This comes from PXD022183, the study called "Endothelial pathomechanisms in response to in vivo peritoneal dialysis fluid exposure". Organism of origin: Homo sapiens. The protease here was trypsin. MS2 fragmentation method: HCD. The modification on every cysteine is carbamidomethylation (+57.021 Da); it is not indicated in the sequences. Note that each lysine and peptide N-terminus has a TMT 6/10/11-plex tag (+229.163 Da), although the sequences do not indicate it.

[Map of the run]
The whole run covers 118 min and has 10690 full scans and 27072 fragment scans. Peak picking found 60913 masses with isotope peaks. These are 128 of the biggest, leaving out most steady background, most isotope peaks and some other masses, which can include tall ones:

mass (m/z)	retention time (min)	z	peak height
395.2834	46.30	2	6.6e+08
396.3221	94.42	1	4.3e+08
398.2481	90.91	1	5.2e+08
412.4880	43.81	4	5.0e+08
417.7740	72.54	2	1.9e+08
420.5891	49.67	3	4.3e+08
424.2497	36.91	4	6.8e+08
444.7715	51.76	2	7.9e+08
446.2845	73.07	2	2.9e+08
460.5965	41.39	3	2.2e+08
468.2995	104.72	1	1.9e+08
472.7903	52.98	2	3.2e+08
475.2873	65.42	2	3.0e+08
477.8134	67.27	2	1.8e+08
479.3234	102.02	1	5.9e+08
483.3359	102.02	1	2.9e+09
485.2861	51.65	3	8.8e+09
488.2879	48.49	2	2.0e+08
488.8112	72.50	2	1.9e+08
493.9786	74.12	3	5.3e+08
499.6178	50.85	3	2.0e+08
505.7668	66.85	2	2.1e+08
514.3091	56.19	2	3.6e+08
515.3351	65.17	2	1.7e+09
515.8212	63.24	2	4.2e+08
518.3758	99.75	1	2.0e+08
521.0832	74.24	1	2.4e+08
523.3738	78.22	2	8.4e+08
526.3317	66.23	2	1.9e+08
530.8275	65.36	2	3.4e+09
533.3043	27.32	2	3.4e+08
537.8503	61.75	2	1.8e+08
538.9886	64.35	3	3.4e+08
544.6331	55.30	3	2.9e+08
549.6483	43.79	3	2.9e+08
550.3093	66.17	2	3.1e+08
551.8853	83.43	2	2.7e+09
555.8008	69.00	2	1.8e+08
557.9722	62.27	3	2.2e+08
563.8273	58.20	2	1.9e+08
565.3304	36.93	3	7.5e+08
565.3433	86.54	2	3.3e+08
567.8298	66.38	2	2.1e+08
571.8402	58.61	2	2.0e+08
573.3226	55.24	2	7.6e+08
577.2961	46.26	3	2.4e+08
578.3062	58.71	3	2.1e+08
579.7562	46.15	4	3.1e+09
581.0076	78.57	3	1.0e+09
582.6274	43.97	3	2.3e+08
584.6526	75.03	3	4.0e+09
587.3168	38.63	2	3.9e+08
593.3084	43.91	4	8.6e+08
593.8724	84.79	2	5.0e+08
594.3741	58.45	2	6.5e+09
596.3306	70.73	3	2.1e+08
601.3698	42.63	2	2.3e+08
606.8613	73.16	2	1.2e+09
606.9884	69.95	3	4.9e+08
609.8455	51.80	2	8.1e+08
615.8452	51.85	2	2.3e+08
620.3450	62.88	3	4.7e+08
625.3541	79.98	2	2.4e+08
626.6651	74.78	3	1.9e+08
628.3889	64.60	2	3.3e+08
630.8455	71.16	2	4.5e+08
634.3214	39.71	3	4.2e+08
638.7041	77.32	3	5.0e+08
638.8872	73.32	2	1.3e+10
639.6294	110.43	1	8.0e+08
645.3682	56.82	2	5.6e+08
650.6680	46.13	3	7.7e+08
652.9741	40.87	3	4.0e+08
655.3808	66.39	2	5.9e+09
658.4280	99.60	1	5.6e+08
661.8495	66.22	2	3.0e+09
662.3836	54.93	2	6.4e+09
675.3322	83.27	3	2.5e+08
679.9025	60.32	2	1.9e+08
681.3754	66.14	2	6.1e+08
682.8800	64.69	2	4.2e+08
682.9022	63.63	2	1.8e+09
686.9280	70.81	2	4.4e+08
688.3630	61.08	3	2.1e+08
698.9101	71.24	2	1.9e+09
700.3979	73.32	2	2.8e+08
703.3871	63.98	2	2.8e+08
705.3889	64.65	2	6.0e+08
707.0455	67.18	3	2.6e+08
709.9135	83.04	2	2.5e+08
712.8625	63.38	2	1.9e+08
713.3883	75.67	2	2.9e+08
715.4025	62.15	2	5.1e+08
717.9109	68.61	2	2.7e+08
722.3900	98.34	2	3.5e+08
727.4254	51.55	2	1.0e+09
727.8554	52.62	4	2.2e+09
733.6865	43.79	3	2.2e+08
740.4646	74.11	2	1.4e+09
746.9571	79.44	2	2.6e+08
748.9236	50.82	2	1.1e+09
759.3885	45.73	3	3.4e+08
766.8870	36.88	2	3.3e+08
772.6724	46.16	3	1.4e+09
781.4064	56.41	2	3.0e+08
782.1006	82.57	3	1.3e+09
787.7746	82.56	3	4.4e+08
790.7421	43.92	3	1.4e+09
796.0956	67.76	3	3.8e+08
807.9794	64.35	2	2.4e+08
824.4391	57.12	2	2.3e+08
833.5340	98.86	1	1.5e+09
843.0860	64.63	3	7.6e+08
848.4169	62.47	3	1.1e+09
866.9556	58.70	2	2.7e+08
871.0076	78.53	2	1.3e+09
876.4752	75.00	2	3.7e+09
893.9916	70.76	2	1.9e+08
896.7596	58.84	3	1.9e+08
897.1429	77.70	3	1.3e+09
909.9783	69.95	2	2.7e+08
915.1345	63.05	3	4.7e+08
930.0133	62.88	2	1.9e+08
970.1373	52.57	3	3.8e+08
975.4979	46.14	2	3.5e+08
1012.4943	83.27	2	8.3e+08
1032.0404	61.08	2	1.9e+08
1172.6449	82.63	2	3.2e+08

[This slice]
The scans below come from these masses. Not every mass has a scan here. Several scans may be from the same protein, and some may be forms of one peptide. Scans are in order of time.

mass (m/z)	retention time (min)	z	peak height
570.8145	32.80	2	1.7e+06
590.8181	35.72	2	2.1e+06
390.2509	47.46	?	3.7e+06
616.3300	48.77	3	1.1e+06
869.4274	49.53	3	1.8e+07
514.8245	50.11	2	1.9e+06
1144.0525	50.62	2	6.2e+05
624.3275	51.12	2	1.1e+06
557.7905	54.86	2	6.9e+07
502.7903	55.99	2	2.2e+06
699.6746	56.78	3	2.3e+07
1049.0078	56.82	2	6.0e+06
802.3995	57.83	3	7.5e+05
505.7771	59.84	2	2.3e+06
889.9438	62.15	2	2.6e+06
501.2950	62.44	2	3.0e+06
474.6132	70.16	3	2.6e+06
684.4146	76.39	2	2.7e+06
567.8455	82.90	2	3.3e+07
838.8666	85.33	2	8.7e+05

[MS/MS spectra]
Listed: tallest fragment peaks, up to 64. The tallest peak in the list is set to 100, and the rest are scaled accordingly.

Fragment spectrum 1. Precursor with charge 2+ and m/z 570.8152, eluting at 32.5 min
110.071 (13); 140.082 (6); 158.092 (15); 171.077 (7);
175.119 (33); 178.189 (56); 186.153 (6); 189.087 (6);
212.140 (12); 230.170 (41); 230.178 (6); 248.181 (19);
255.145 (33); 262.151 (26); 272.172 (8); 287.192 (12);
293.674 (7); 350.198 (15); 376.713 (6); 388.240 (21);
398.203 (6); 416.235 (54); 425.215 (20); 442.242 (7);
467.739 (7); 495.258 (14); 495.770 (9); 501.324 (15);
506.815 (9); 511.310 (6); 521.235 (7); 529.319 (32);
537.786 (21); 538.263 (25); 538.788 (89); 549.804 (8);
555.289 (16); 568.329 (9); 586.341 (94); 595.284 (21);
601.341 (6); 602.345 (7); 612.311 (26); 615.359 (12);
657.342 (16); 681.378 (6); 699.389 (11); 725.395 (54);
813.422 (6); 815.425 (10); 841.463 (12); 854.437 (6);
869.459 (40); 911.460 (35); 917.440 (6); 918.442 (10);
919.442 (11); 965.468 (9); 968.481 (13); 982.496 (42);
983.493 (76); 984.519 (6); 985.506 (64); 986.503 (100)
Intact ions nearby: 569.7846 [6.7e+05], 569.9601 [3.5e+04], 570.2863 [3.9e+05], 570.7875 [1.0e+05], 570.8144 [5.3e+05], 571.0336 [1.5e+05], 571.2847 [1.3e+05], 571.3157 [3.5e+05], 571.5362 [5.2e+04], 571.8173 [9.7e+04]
Potential peptides:
* GEIGP[Oxidation]P[Oxidation]GPR (0.75)
* another sequence or form (0.25)
Labelled peaks:
* 158.092 = y1-NH3
* 171.077 = GP[Oxidation] internal
* 175.119 = y1
* 230.170 = tag ion
* 255.145 = y2-NH3
* 272.172 = y2
* 287.192 = b1
* 388.240 = a2
* 416.235 = b2
* 425.215 = y4-NH3
* 442.242 = y4
* 501.324 = a3
* 511.310 = b3-H2O
* 529.319 = b3
* 538.263 = y5-NH3
* 555.289 = y5
* 568.329 = b4-H2O
* 586.341 = b4
* 595.284 = y6-NH3
* 612.311 = y6
* 681.378 = b5-H2O
* 699.389 = b5
* 725.395 = y7
* 841.463 = a7
* 854.437 = y8
* 869.459 = b7

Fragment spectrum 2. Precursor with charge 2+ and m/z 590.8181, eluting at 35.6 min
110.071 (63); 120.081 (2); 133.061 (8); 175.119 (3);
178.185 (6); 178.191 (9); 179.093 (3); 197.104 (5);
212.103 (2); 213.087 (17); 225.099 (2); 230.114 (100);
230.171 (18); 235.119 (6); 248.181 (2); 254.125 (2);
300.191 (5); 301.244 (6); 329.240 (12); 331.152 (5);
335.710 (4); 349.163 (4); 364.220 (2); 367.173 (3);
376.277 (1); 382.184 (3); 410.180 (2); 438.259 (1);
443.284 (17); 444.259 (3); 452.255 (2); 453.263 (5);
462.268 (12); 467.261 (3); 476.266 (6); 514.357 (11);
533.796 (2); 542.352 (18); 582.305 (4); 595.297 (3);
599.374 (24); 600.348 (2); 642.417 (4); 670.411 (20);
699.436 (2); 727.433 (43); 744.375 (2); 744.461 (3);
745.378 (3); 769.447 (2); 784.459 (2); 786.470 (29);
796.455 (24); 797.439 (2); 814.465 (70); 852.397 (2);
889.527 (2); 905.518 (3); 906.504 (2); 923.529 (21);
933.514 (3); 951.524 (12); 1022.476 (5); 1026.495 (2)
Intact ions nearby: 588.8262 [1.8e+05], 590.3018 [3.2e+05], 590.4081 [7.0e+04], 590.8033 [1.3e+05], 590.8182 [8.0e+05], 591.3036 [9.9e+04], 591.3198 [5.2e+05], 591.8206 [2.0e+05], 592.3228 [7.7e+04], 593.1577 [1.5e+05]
Potential peptides:
* VNVGAGSHPN (0.99)
Labelled peaks:
* 110.071 = imm(H)
* 133.061 = y1
* 197.104 = SH-CO internal
* 212.103 = y2-H2O
* 213.087 = y2-NH3
* 225.099 = SH internal
* 230.114 = y2
* 230.171 = tag ion
* 235.119 = HP internal
* 301.244 = a1
* 329.240 = b1
* 349.163 = y3-H2O
* 367.173 = y3
* 443.284 = b2
* 467.261 = b8-H2O²⁺
* 476.266 = b8²⁺
* 514.357 = a3
* 542.352 = b3
* 582.305 = precursor-NH3²⁺
* 599.374 = b4
* 642.417 = a5
* 670.411 = b5
* 699.436 = a6
* 727.433 = b6
* 786.470 = a7
* 796.455 = b7-H2O
* 797.439 = b7-NH3
* 814.465 = b7
* 852.397 = y9
* 923.529 = a8
* 933.514 = b8-H2O
* 951.524 = b8

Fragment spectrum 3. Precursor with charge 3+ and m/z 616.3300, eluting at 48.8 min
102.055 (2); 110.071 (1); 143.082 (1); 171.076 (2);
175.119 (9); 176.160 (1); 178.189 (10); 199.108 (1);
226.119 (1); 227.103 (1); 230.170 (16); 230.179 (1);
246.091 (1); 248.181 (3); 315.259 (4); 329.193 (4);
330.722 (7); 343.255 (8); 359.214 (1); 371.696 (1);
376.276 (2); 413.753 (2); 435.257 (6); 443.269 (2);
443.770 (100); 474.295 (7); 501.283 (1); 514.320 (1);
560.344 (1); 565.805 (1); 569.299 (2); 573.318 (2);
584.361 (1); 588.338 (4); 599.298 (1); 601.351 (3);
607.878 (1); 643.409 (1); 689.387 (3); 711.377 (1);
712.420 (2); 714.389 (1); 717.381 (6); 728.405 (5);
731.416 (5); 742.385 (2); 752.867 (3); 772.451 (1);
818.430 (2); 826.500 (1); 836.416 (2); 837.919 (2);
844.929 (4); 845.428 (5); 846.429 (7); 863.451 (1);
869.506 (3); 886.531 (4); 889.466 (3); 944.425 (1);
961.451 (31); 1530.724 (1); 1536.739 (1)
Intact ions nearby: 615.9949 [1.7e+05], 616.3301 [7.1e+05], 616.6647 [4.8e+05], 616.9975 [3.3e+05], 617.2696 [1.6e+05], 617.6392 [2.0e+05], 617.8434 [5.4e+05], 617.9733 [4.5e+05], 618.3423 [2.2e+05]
Potential peptides:
* IMNEEDPEKQR (0.99)
Labelled peaks:
* 102.055 = imm(E)
* 175.119 = y1
* 199.108 = PE-CO internal
* 227.103 = PE internal
* 230.170 = tag ion
* 246.091 = MN internal
* 315.259 = a1
* 330.722 = y3²⁺
* 343.255 = b1
* 435.257 = y5-NH3²⁺
* 443.770 = y5²⁺
* 474.295 = b2
* 501.283 = y6²⁺
* 560.344 = a3
* 565.805 = y7²⁺
* 584.361 = PEK internal
* 588.338 = b3
* 643.409 = y3-NH3
* 689.387 = a4
* 712.420 = PEKQ internal
* 717.381 = b4
* 752.867 = y10²⁺
* 772.451 = y4-NH3
* 818.430 = a5
* 846.429 = b5
* 869.506 = y5-NH3
* 886.531 = y5
* 944.425 = b6-NH3
* 961.451 = b6

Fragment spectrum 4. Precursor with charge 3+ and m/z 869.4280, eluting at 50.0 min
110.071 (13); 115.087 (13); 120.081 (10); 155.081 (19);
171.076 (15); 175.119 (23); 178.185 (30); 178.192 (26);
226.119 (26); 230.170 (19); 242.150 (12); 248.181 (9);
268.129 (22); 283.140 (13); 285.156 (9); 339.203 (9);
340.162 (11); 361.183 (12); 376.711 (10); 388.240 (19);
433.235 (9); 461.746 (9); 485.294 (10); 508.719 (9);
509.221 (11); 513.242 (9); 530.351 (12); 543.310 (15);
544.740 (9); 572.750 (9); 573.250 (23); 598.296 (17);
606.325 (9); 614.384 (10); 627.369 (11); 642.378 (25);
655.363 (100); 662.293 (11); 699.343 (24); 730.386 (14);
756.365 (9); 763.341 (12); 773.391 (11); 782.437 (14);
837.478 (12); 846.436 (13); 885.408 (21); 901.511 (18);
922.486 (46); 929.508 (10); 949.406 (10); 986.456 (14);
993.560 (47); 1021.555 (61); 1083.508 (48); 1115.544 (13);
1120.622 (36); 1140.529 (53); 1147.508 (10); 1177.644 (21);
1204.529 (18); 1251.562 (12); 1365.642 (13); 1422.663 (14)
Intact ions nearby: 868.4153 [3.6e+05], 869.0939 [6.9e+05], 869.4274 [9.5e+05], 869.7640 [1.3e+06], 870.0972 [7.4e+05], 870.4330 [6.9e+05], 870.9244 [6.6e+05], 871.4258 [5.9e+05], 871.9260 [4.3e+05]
Potential peptides:
* TGPP[Oxidation]GPP[Oxidation]GVVGPQGPTGETGPM[Oxidation]GER (0.55)
* TGPP[Oxidation]GPP[Oxidation]GVVGPQGPTGETGP[Oxidation]MGER (0.15)
* another sequence or form (0.30)
The fragments leave the site open.
Labelled peaks (top candidate):
* 175.119 = y1
* 230.170 = tag ion
* 268.129 = GPP[Oxidation] internal
* 283.140 = GPQ internal
* 340.162 = GPQG internal
* 361.183 = y3
* 388.240 = b2
* 485.294 = b3
* 598.296 = y6-CH4SO
* 627.369 = a5
* 655.363 = b5
* 662.293 = y6
* 699.343 = y7-CH4SO
* 763.341 = y7
* 885.408 = y9-CH4SO
* 922.486 = b8
* 949.406 = y9
* 986.456 = y10-CH4SO
* 993.560 = a9
* 1021.555 = b9
* 1083.508 = y11-CH4SO
* 1120.622 = b10
* 1140.529 = y12-CH4SO
* 1147.508 = y11
* 1177.644 = b11
* 1204.529 = y12
* 1365.642 = y14-CH4SO
* 1422.663 = y15-CH4SO

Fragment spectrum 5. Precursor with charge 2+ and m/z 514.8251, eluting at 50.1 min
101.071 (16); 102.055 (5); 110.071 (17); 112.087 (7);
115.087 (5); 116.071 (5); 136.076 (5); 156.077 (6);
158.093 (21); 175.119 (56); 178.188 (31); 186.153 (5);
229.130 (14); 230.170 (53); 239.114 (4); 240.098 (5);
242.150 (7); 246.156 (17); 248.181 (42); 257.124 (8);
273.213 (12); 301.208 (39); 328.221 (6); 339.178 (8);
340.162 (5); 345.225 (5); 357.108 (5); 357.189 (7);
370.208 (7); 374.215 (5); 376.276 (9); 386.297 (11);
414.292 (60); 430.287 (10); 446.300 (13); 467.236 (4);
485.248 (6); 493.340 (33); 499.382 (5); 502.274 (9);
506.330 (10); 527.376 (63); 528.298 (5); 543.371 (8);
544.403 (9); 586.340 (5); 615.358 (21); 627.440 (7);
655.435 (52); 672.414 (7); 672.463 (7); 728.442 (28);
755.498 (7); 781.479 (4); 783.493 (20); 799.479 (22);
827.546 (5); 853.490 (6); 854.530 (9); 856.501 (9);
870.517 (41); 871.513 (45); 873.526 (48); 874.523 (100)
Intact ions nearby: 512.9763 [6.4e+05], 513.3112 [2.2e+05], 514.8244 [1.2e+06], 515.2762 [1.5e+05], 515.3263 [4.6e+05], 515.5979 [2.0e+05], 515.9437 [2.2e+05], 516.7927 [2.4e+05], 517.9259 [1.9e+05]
Potential peptides:
* AILQQAR (0.99)
Labelled peaks:
* 101.071 = imm(Q)
* 112.087 = imm(R-NH3)
* 158.093 = y1-NH3
* 175.119 = y1
* 229.130 = y2-NH3
* 230.170 = tag ion
* 242.150 = LQ internal
* 246.156 = y2
* 257.124 = QQ internal
* 273.213 = a1
* 301.208 = b1
* 357.189 = y3-NH3
* 370.208 = LQQ internal
* 374.215 = y3
* 386.297 = a2
* 414.292 = b2
* 485.248 = y4-NH3
* 499.382 = a3
* 502.274 = y4
* 527.376 = b3
* 615.358 = y5
* 627.440 = a4
* 655.435 = b4
* 728.442 = y6
* 755.498 = a5
* 783.493 = b5
* 854.530 = b6

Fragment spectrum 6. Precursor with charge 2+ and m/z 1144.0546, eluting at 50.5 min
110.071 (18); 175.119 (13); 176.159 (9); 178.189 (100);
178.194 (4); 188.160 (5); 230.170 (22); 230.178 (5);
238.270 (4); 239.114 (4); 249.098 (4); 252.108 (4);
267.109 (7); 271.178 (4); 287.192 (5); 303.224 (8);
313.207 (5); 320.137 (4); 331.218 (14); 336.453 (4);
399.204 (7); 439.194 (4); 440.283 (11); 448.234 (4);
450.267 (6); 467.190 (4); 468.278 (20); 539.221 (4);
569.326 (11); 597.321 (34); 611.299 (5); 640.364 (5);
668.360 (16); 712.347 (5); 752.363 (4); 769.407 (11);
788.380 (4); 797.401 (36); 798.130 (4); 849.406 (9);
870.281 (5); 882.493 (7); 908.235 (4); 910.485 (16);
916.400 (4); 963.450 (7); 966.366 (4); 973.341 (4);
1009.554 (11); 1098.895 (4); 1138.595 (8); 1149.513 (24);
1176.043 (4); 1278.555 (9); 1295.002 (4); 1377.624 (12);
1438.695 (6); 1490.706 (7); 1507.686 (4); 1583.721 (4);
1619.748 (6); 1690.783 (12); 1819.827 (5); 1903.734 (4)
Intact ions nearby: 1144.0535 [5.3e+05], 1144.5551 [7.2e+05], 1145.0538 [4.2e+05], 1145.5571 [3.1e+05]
Potential peptides:
* THEAEIVEGENHTYCIR (0.99)
Labelled peaks:
* 110.071 = imm(H)
* 175.119 = y1
* 230.170 = tag ion
* 239.114 = HT internal
* 249.098 = HE-H2O internal
* 252.108 = NH internal
* 267.109 = HE internal
* 271.178 = y2-NH3
* 303.224 = a1
* 331.218 = b1
* 440.283 = a2
* 448.234 = y3
* 450.267 = b2-H2O
* 467.190 = HEAE internal
* 468.278 = b2
* 569.326 = a3
* 597.321 = b3
* 611.299 = y4
* 640.364 = a4
* 668.360 = b4
* 712.347 = y5
* 769.407 = a5
* 788.380 = b12²⁺
* 797.401 = b5
* 849.406 = y6
* 882.493 = a6
* 910.485 = b6
* 963.450 = y7
* 1009.554 = b7
* 1138.595 = b8
* 1149.513 = y9
* 1278.555 = y10
* 1377.624 = y11
* 1438.695 = b11
* 1490.706 = y12
* 1619.748 = y13
* 1690.783 = y14
* 1819.827 = y15

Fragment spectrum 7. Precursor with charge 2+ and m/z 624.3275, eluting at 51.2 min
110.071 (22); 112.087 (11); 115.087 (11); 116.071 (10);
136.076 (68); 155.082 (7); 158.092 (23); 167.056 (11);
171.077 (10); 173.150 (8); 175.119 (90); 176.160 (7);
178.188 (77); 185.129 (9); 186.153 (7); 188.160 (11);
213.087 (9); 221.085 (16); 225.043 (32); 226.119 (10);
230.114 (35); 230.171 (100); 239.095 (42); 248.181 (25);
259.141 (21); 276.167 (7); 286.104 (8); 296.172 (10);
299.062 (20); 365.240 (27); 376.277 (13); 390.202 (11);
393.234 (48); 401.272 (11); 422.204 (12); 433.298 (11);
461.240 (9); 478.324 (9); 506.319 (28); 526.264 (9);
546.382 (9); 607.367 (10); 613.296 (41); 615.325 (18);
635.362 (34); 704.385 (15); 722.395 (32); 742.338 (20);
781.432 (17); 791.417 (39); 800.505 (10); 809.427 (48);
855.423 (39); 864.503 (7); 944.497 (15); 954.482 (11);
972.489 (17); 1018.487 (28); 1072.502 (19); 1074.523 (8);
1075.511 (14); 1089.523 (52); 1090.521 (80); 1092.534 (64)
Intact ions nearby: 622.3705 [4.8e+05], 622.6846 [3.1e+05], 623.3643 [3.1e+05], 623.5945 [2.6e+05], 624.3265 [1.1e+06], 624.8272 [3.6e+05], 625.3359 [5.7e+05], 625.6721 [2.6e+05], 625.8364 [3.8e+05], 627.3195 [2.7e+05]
Potential peptides:
* YIESSYTR (0.99)
Labelled peaks:
* 112.087 = imm(R-NH3)
* 136.076 = imm(Y)
* 158.092 = y1-NH3
* 175.119 = y1
* 230.171 = tag ion
* 259.141 = y2-NH3
* 276.167 = y2
* 365.240 = a1
* 393.234 = b1
* 422.204 = y3-NH3
* 478.324 = a2
* 506.319 = b2
* 526.264 = y4
* 607.367 = a3
* 613.296 = y5
* 615.325 = precursor-H2O²⁺
* 635.362 = b3
* 704.385 = b4-H2O
* 722.395 = b4
* 742.338 = y6
* 781.432 = a5
* 791.417 = b5-H2O
* 809.427 = b5
* 855.423 = y7
* 944.497 = a6
* 954.482 = b6-H2O
* 972.489 = b6

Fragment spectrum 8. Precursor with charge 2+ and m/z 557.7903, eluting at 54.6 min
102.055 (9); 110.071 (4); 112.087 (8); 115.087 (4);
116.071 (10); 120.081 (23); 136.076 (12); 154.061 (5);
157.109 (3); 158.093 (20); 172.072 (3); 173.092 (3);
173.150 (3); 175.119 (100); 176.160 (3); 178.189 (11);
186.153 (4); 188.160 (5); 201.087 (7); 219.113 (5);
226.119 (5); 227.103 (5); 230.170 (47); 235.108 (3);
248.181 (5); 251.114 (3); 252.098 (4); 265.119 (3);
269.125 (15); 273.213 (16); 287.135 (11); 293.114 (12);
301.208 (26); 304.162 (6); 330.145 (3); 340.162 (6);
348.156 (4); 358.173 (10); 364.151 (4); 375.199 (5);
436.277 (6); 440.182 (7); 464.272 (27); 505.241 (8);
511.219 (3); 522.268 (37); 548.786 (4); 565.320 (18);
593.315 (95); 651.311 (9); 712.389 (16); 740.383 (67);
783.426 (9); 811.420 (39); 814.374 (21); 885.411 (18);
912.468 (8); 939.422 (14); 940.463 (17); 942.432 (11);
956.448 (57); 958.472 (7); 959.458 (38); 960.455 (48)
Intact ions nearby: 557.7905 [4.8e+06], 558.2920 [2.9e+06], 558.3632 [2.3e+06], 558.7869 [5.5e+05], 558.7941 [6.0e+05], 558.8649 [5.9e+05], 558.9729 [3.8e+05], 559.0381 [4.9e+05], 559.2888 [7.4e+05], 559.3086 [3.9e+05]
Potential peptides:
* AYEFAER (0.99)
Labelled peaks:
* 102.055 = imm(E)
* 112.087 = imm(R-NH3)
* 120.081 = imm(F)
* 136.076 = imm(Y)
* 157.109 = y1-H2O
* 158.093 = y1-NH3
* 173.092 = AE-CO internal
* 175.119 = y1
* 201.087 = AE internal
* 219.113 = FA internal
* 230.170 = tag ion
* 265.119 = YE-CO internal
* 273.213 = a1
* 287.135 = y2-NH3
* 293.114 = YE internal
* 301.208 = b1
* 304.162 = y2
* 330.145 = EFA-H2O internal
* 348.156 = EFA internal
* 358.173 = y3-NH3
* 375.199 = y3
* 436.277 = a2
* 440.182 = YEF internal
* 464.272 = b2
* 505.241 = y4-NH3
* 511.219 = YEFA internal
* 522.268 = y4
* 548.786 = precursor-H2O²⁺
* 565.320 = a3
* 593.315 = b3
* 651.311 = y5
* 712.389 = a4
* 740.383 = b4
* 783.426 = a5
* 811.420 = b5
* 814.374 = y6
* 912.468 = a6
* 940.463 = b6

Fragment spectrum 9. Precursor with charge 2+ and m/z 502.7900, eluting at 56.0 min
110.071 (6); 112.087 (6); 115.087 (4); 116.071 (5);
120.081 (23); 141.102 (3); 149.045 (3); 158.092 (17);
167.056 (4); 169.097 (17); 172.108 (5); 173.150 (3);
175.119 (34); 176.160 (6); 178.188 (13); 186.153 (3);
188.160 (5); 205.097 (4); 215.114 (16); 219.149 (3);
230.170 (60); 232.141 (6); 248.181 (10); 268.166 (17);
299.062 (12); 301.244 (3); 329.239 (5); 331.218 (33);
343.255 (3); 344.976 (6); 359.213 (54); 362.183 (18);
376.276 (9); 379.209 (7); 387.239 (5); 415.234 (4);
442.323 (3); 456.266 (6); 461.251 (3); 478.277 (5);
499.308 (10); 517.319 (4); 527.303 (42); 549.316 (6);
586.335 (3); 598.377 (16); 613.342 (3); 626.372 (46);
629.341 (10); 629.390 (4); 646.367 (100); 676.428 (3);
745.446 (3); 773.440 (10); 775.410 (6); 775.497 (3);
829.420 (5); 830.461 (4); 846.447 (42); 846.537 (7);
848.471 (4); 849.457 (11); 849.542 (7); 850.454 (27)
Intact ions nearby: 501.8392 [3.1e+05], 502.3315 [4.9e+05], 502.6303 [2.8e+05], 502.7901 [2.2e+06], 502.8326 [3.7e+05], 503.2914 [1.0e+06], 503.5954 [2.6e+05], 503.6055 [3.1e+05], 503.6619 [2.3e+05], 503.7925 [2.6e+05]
Potential peptides:
* EPAVFGR (0.99)
Labelled peaks:
* 112.087 = imm(R-NH3)
* 120.081 = imm(F)
* 141.102 = PA-CO internal
* 158.092 = y1-NH3
* 169.097 = PA internal
* 175.119 = y1
* 205.097 = FG internal
* 215.114 = y2-NH3
* 230.170 = tag ion
* 232.141 = y2
* 268.166 = PAV internal
* 331.218 = a1
* 359.213 = b1
* 362.183 = y3-NH3
* 379.209 = y3
* 415.234 = PAVF internal
* 456.266 = b2
* 461.251 = y4-NH3
* 478.277 = y4
* 499.308 = a3
* 527.303 = b3
* 549.316 = y5
* 598.377 = a4
* 626.372 = b4
* 629.341 = y6-NH3
* 646.367 = y6
* 745.446 = a5
* 773.440 = b5
* 830.461 = b6

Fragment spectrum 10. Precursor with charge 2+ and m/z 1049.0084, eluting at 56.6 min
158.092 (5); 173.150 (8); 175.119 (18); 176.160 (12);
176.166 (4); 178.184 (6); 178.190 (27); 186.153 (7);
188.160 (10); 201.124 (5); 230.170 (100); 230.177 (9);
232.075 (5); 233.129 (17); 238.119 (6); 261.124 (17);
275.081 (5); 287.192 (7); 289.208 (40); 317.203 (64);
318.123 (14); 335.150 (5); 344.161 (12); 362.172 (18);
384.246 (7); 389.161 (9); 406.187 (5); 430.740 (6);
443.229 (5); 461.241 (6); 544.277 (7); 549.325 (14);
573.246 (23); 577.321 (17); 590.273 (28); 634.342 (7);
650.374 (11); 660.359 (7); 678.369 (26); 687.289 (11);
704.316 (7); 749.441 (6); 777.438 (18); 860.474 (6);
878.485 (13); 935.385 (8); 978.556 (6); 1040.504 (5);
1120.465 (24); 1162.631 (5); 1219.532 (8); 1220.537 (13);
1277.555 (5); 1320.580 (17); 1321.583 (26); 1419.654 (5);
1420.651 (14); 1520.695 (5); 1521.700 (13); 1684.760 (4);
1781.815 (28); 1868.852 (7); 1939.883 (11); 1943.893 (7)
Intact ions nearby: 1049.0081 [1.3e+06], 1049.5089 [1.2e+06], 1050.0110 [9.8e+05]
Potential peptides:
* SPYTVTVGQACNPSACR (0.99)
Labelled peaks:
* 158.092 = y1-NH3
* 175.119 = y1
* 201.124 = TV internal
* 230.170 = tag ion
* 232.075 = AC internal
* 233.129 = PY-CO internal
* 261.124 = PY internal
* 275.081 = CN internal
* 289.208 = a1
* 317.203 = b1
* 318.123 = y2-NH3
* 335.150 = y2
* 344.161 = PYT-H2O internal
* 362.172 = PYT internal
* 389.161 = y3-NH3
* 406.187 = y3
* 461.241 = PYTV internal
* 549.325 = a3
* 573.246 = y5-NH3
* 577.321 = b3
* 590.273 = y5
* 650.374 = a4
* 660.359 = b4-H2O
* 678.369 = b4
* 687.289 = y6-NH3
* 704.316 = y6
* 749.441 = a5
* 777.438 = b5
* 860.474 = b6-H2O
* 878.485 = b6
* 935.385 = y8
* 1040.504 = precursor-NH3²⁺
* 1120.465 = y10
* 1162.631 = b9
* 1219.532 = y11
* 1320.580 = y12
* 1321.583 = y12+i
* 1419.654 = y13
* 1520.695 = y14

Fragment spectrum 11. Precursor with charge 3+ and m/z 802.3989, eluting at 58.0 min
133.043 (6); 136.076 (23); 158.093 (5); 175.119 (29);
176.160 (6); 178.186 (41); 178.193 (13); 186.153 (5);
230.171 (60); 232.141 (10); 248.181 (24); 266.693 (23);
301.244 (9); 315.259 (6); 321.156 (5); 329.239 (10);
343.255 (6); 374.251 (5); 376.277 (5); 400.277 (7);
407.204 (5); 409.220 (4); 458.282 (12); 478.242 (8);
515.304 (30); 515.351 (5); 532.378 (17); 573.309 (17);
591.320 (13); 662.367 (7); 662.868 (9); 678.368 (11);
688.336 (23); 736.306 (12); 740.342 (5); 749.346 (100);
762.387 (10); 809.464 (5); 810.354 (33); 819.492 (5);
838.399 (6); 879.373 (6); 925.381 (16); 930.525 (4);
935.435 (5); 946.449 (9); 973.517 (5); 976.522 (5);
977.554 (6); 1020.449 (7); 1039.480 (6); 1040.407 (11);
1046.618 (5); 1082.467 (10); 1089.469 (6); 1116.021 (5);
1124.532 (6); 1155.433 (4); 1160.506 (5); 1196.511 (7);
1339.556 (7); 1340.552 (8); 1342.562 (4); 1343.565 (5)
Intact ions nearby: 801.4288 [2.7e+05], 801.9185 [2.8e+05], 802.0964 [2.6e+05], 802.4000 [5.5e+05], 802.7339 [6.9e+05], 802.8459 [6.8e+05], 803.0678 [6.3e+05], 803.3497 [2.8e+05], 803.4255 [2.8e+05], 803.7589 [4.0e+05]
Potential peptides:
* VADYCEDNYVQATDKR (0.99)
Labelled peaks:
* 133.043 = imm(C(cam))
* 136.076 = imm(Y)
* 158.093 = y1-NH3
* 175.119 = y1
* 230.171 = tag ion
* 266.693 = y2²⁺
* 301.244 = a1
* 329.239 = b1
* 400.277 = b2
* 515.304 = b3
* 515.351 = y2-NH3
* 532.378 = y2
* 662.367 = y9²⁺
* 662.868 = y9²⁺+i
* 678.368 = b4
* 819.492 = y5
* 838.399 = b5
* 930.525 = y6-NH3
* 1046.618 = y7
* 1082.467 = b7
* 1196.511 = b8

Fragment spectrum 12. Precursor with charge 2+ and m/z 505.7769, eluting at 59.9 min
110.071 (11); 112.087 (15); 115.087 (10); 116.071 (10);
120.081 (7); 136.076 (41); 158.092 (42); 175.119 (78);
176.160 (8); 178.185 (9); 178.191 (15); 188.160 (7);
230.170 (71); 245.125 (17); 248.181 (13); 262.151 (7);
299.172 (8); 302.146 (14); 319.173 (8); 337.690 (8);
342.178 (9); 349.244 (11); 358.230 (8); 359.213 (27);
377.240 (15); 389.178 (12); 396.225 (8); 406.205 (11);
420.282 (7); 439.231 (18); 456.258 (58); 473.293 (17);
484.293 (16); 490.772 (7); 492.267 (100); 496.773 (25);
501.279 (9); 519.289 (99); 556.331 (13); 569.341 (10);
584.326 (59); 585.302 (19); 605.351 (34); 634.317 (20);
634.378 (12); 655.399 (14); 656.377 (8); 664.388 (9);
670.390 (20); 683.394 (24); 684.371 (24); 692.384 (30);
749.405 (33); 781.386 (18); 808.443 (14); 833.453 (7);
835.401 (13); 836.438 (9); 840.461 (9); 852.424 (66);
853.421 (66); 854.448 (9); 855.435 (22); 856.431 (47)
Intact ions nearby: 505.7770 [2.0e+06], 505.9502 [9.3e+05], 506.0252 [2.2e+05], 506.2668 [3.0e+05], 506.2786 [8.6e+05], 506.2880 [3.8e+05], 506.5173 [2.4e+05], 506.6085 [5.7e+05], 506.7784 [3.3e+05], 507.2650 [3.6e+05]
Potential peptides:
* FDLSGSR (0.99)
Labelled peaks:
* 112.087 = imm(R-NH3)
* 120.081 = imm(F)
* 158.092 = y1-NH3
* 175.119 = y1
* 230.170 = tag ion
* 245.125 = y2-NH3
* 262.151 = y2
* 302.146 = y3-NH3
* 319.173 = y3
* 349.244 = a1
* 377.240 = b1
* 389.178 = y4-NH3
* 406.205 = y4
* 492.267 = b2
* 496.773 = precursor-H2O²⁺
* 501.279 = y5-H2O
* 519.289 = y5
* 605.351 = b3
* 634.317 = y6
* 664.388 = a4
* 692.384 = b4
* 749.405 = b5
* 808.443 = a6
* 836.438 = b6

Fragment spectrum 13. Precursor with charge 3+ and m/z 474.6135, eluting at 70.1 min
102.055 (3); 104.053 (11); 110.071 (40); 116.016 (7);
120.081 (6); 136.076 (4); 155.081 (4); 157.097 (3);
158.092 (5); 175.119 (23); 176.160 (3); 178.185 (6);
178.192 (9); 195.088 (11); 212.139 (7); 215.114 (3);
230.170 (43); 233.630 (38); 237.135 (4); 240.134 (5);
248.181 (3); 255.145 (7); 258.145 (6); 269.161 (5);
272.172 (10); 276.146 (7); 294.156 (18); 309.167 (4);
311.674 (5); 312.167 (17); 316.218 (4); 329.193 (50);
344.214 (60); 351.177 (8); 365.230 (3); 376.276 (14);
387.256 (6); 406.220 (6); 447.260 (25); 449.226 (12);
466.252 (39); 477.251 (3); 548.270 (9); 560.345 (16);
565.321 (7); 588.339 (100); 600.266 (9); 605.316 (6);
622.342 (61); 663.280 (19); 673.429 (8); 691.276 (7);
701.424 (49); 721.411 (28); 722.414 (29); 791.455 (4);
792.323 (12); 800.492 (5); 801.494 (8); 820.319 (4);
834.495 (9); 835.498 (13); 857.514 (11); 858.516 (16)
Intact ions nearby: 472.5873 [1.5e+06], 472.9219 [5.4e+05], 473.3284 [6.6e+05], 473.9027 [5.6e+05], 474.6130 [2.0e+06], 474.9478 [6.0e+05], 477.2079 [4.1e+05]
Potential peptides:
* NMLLVGVHGPR (0.99)
Labelled peaks:
* 104.053 = imm(M)
* 110.071 = imm(H)
* 155.081 = GP internal
* 157.097 = VG internal
* 158.092 = y1-NH3
* 175.119 = y1
* 195.088 = HG internal
* 230.170 = tag ion
* 233.630 = y4²⁺
* 237.135 = VH internal
* 255.145 = y2-NH3
* 272.172 = y2
* 294.156 = GVH internal
* 311.674 = y6²⁺
* 312.167 = y3-NH3
* 316.218 = a1
* 329.193 = y3
* 344.214 = b1
* 351.177 = GVHG internal
* 447.260 = a2
* 449.226 = y4-NH3
* 466.252 = y4
* 560.345 = a3
* 565.321 = y5
* 588.339 = b3
* 605.316 = y6-NH3
* 622.342 = y6
* 673.429 = a4
* 701.424 = b4
* 721.411 = y7
* 800.492 = b5
* 834.495 = y8
* 857.514 = b6

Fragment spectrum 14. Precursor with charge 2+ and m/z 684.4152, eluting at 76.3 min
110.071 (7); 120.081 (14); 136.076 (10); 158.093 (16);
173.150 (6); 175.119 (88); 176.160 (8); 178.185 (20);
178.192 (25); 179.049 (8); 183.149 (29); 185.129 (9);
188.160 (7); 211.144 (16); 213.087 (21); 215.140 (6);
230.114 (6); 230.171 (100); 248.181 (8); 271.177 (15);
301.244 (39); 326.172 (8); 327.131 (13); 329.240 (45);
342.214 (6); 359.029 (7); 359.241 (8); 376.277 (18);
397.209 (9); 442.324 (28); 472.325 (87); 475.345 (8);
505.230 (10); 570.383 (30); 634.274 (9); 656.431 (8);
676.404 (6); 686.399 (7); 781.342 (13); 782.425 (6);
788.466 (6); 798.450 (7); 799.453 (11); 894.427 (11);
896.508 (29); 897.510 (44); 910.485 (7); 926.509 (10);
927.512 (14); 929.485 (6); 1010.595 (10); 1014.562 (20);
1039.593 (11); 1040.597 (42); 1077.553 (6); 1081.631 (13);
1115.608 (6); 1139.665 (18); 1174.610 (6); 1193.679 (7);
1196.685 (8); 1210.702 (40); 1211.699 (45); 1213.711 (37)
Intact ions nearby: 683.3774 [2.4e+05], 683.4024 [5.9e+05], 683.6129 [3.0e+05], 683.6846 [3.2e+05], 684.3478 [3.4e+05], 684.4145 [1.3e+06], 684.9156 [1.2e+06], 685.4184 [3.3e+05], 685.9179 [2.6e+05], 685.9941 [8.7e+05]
Potential peptides:
* VLQNPDLALR (0.99)
Labelled peaks:
* 158.093 = y1-NH3
* 175.119 = y1
* 230.171 = tag ion
* 271.177 = y2-NH3
* 301.244 = a1
* 326.172 = PDL internal
* 327.131 = NPD internal
* 329.240 = b1
* 342.214 = y3-NH3
* 359.241 = y3
* 397.209 = PDLA internal
* 442.324 = b2
* 472.325 = y4
* 570.383 = b3
* 798.450 = y7
* 896.508 = b6
* 926.509 = y8
* 1039.593 = y9

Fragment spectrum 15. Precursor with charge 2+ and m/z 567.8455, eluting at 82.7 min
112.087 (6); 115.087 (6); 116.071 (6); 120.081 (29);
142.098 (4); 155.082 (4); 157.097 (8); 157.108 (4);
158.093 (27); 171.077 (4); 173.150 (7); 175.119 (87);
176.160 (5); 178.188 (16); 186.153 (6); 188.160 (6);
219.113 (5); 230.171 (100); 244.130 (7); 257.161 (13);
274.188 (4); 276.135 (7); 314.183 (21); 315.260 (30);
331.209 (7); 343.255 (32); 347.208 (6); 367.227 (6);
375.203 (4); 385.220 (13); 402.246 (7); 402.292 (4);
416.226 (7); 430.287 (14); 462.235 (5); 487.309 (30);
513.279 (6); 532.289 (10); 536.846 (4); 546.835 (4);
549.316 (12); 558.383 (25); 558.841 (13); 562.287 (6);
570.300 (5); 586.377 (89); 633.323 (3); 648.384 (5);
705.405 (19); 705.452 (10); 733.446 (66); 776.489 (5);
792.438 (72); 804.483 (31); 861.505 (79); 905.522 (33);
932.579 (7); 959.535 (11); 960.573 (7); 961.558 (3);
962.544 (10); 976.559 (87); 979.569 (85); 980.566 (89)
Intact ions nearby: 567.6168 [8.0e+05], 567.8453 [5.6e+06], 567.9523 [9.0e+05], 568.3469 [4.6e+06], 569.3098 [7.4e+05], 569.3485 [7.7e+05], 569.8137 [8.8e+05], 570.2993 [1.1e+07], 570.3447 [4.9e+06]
Potential peptides:
* LSGVFAGVR (0.99)
Labelled peaks:
* 112.087 = imm(R-NH3)
* 120.081 = imm(F)
* 157.097 = GV internal
* 157.108 = y1-H2O
* 158.093 = y1-NH3
* 175.119 = y1
* 219.113 = FA internal
* 230.171 = tag ion
* 244.130 = SGV internal
* 257.161 = y2-NH3
* 274.188 = y2
* 276.135 = FAG internal
* 314.183 = y3-NH3
* 315.260 = a1
* 331.209 = y3
* 343.255 = b1
* 375.203 = GVFA internal
* 385.220 = y4-NH3
* 402.246 = y4
* 402.292 = a2
* 430.287 = b2
* 487.309 = b3
* 532.289 = y5-NH3
* 549.316 = y5
* 558.383 = a4
* 558.841 = precursor-H2O²⁺
* 586.377 = b4
* 648.384 = y6
* 705.405 = y7
* 705.452 = a5
* 733.446 = b5
* 776.489 = a6
* 792.438 = y8
* 804.483 = b6
* 861.505 = b7
* 932.579 = a8
* 960.573 = b8

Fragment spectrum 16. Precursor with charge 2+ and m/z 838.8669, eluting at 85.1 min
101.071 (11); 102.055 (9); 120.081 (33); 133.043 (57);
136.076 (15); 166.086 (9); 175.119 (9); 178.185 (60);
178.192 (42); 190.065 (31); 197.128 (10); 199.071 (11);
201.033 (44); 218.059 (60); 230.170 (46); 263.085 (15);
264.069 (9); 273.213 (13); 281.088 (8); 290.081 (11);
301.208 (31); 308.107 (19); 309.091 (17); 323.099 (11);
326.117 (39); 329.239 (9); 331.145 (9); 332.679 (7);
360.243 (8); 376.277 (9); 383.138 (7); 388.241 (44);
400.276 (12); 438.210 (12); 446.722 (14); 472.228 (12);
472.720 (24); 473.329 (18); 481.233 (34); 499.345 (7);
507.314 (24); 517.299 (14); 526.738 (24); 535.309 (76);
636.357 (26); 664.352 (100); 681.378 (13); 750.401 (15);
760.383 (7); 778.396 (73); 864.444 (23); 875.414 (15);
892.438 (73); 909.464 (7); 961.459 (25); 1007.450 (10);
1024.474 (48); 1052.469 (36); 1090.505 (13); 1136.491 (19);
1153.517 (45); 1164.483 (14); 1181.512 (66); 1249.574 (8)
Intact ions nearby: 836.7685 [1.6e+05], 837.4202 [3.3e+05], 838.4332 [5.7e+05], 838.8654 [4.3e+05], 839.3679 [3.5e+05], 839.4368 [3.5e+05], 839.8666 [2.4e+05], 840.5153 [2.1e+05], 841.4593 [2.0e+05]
Potential peptides:
* ASFENNCEIGCF (0.99)
Labelled peaks:
* 102.055 = imm(E)
* 120.081 = imm(F)
* 133.043 = imm(C(cam))
* 166.086 = y1
* 190.065 = GC-CO internal
* 218.059 = GC internal
* 230.170 = tag ion
* 273.213 = a1
* 290.081 = CE internal
* 301.208 = b1
* 308.107 = y2-H2O
* 326.117 = y2
* 331.145 = IGC internal
* 360.243 = a2
* 383.138 = y3
* 388.241 = b2
* 507.314 = a3
* 517.299 = b3-H2O
* 535.309 = b3
* 636.357 = a4
* 664.352 = b4
* 750.401 = a5
* 760.383 = b5-H2O
* 778.396 = b5
* 864.444 = a6
* 875.414 = b6-NH3
* 892.438 = b6
* 1024.474 = a7
* 1052.469 = b7
* 1153.517 = a8
* 1164.483 = b8-NH3
* 1181.512 = b8

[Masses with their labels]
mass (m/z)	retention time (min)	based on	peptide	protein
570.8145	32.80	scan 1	GEIGP[Oxidation]P[Oxidation]GPR (uncertain)	COL5A1, if the peptide is right
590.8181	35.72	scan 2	VNVGAGSHPN	FLNA
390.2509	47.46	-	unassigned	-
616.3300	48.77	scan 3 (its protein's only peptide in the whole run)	IMNEEDPEKQR	CCDC47 (rests on one peptide)
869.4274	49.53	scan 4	TGPP[Oxidation]GPP[Oxidation]GVVGPQGPTGETGPM[Oxidation]GER (uncertain)	COL5A1, if the peptide is right
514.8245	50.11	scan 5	AILQQAR	COL5A1 (or a close relative)
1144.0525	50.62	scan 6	THEAEIVEGENHTYCIR	FLNA
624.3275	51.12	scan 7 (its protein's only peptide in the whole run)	YIESSYTR	MRC1 (rests on one peptide)
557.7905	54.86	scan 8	AYEFAER	CLTC (or a close relative)
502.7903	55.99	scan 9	EPAVFGR	KBTBD11
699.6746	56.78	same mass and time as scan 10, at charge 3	SPYTVTVGQACNPSACR	FLNA
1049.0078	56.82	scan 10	SPYTVTVGQACNPSACR	FLNA
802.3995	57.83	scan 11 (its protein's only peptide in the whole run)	VADYCEDNYVQATDKR	ABI3 (rests on one peptide)
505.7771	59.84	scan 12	FDLSGSR	KBTBD11
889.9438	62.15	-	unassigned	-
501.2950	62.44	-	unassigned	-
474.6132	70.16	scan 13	NMLLVGVHGPR	FLNA
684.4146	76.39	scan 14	VLQNPDLALR	CLTC
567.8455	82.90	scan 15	LSGVFAGVR	LIPE
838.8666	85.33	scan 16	ASFENNCEIGCF	EIF6

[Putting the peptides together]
- Scans 2, 6, 10 and 13: 4 peptides of Filamin-A (FLNA, P21333). These scans cover residues 468-484, 761-770, 2185-2201 and 2588-2598 of its 2647 residues.
- Scans 8 and 14: 2 peptides of Clathrin heavy chain 1 (CLTC, Q00610). These scans cover residues 341-350 and 1095-1101 of its 1675 residues. 1 of the peptides could also come from a close relative.
- Scans 9 and 12: 2 peptides of Kelch repeat and BTB domain-containing protein 11 (KBTBD11, O94819). These scans cover residues 269-275 and 505-511 of its 623 residues.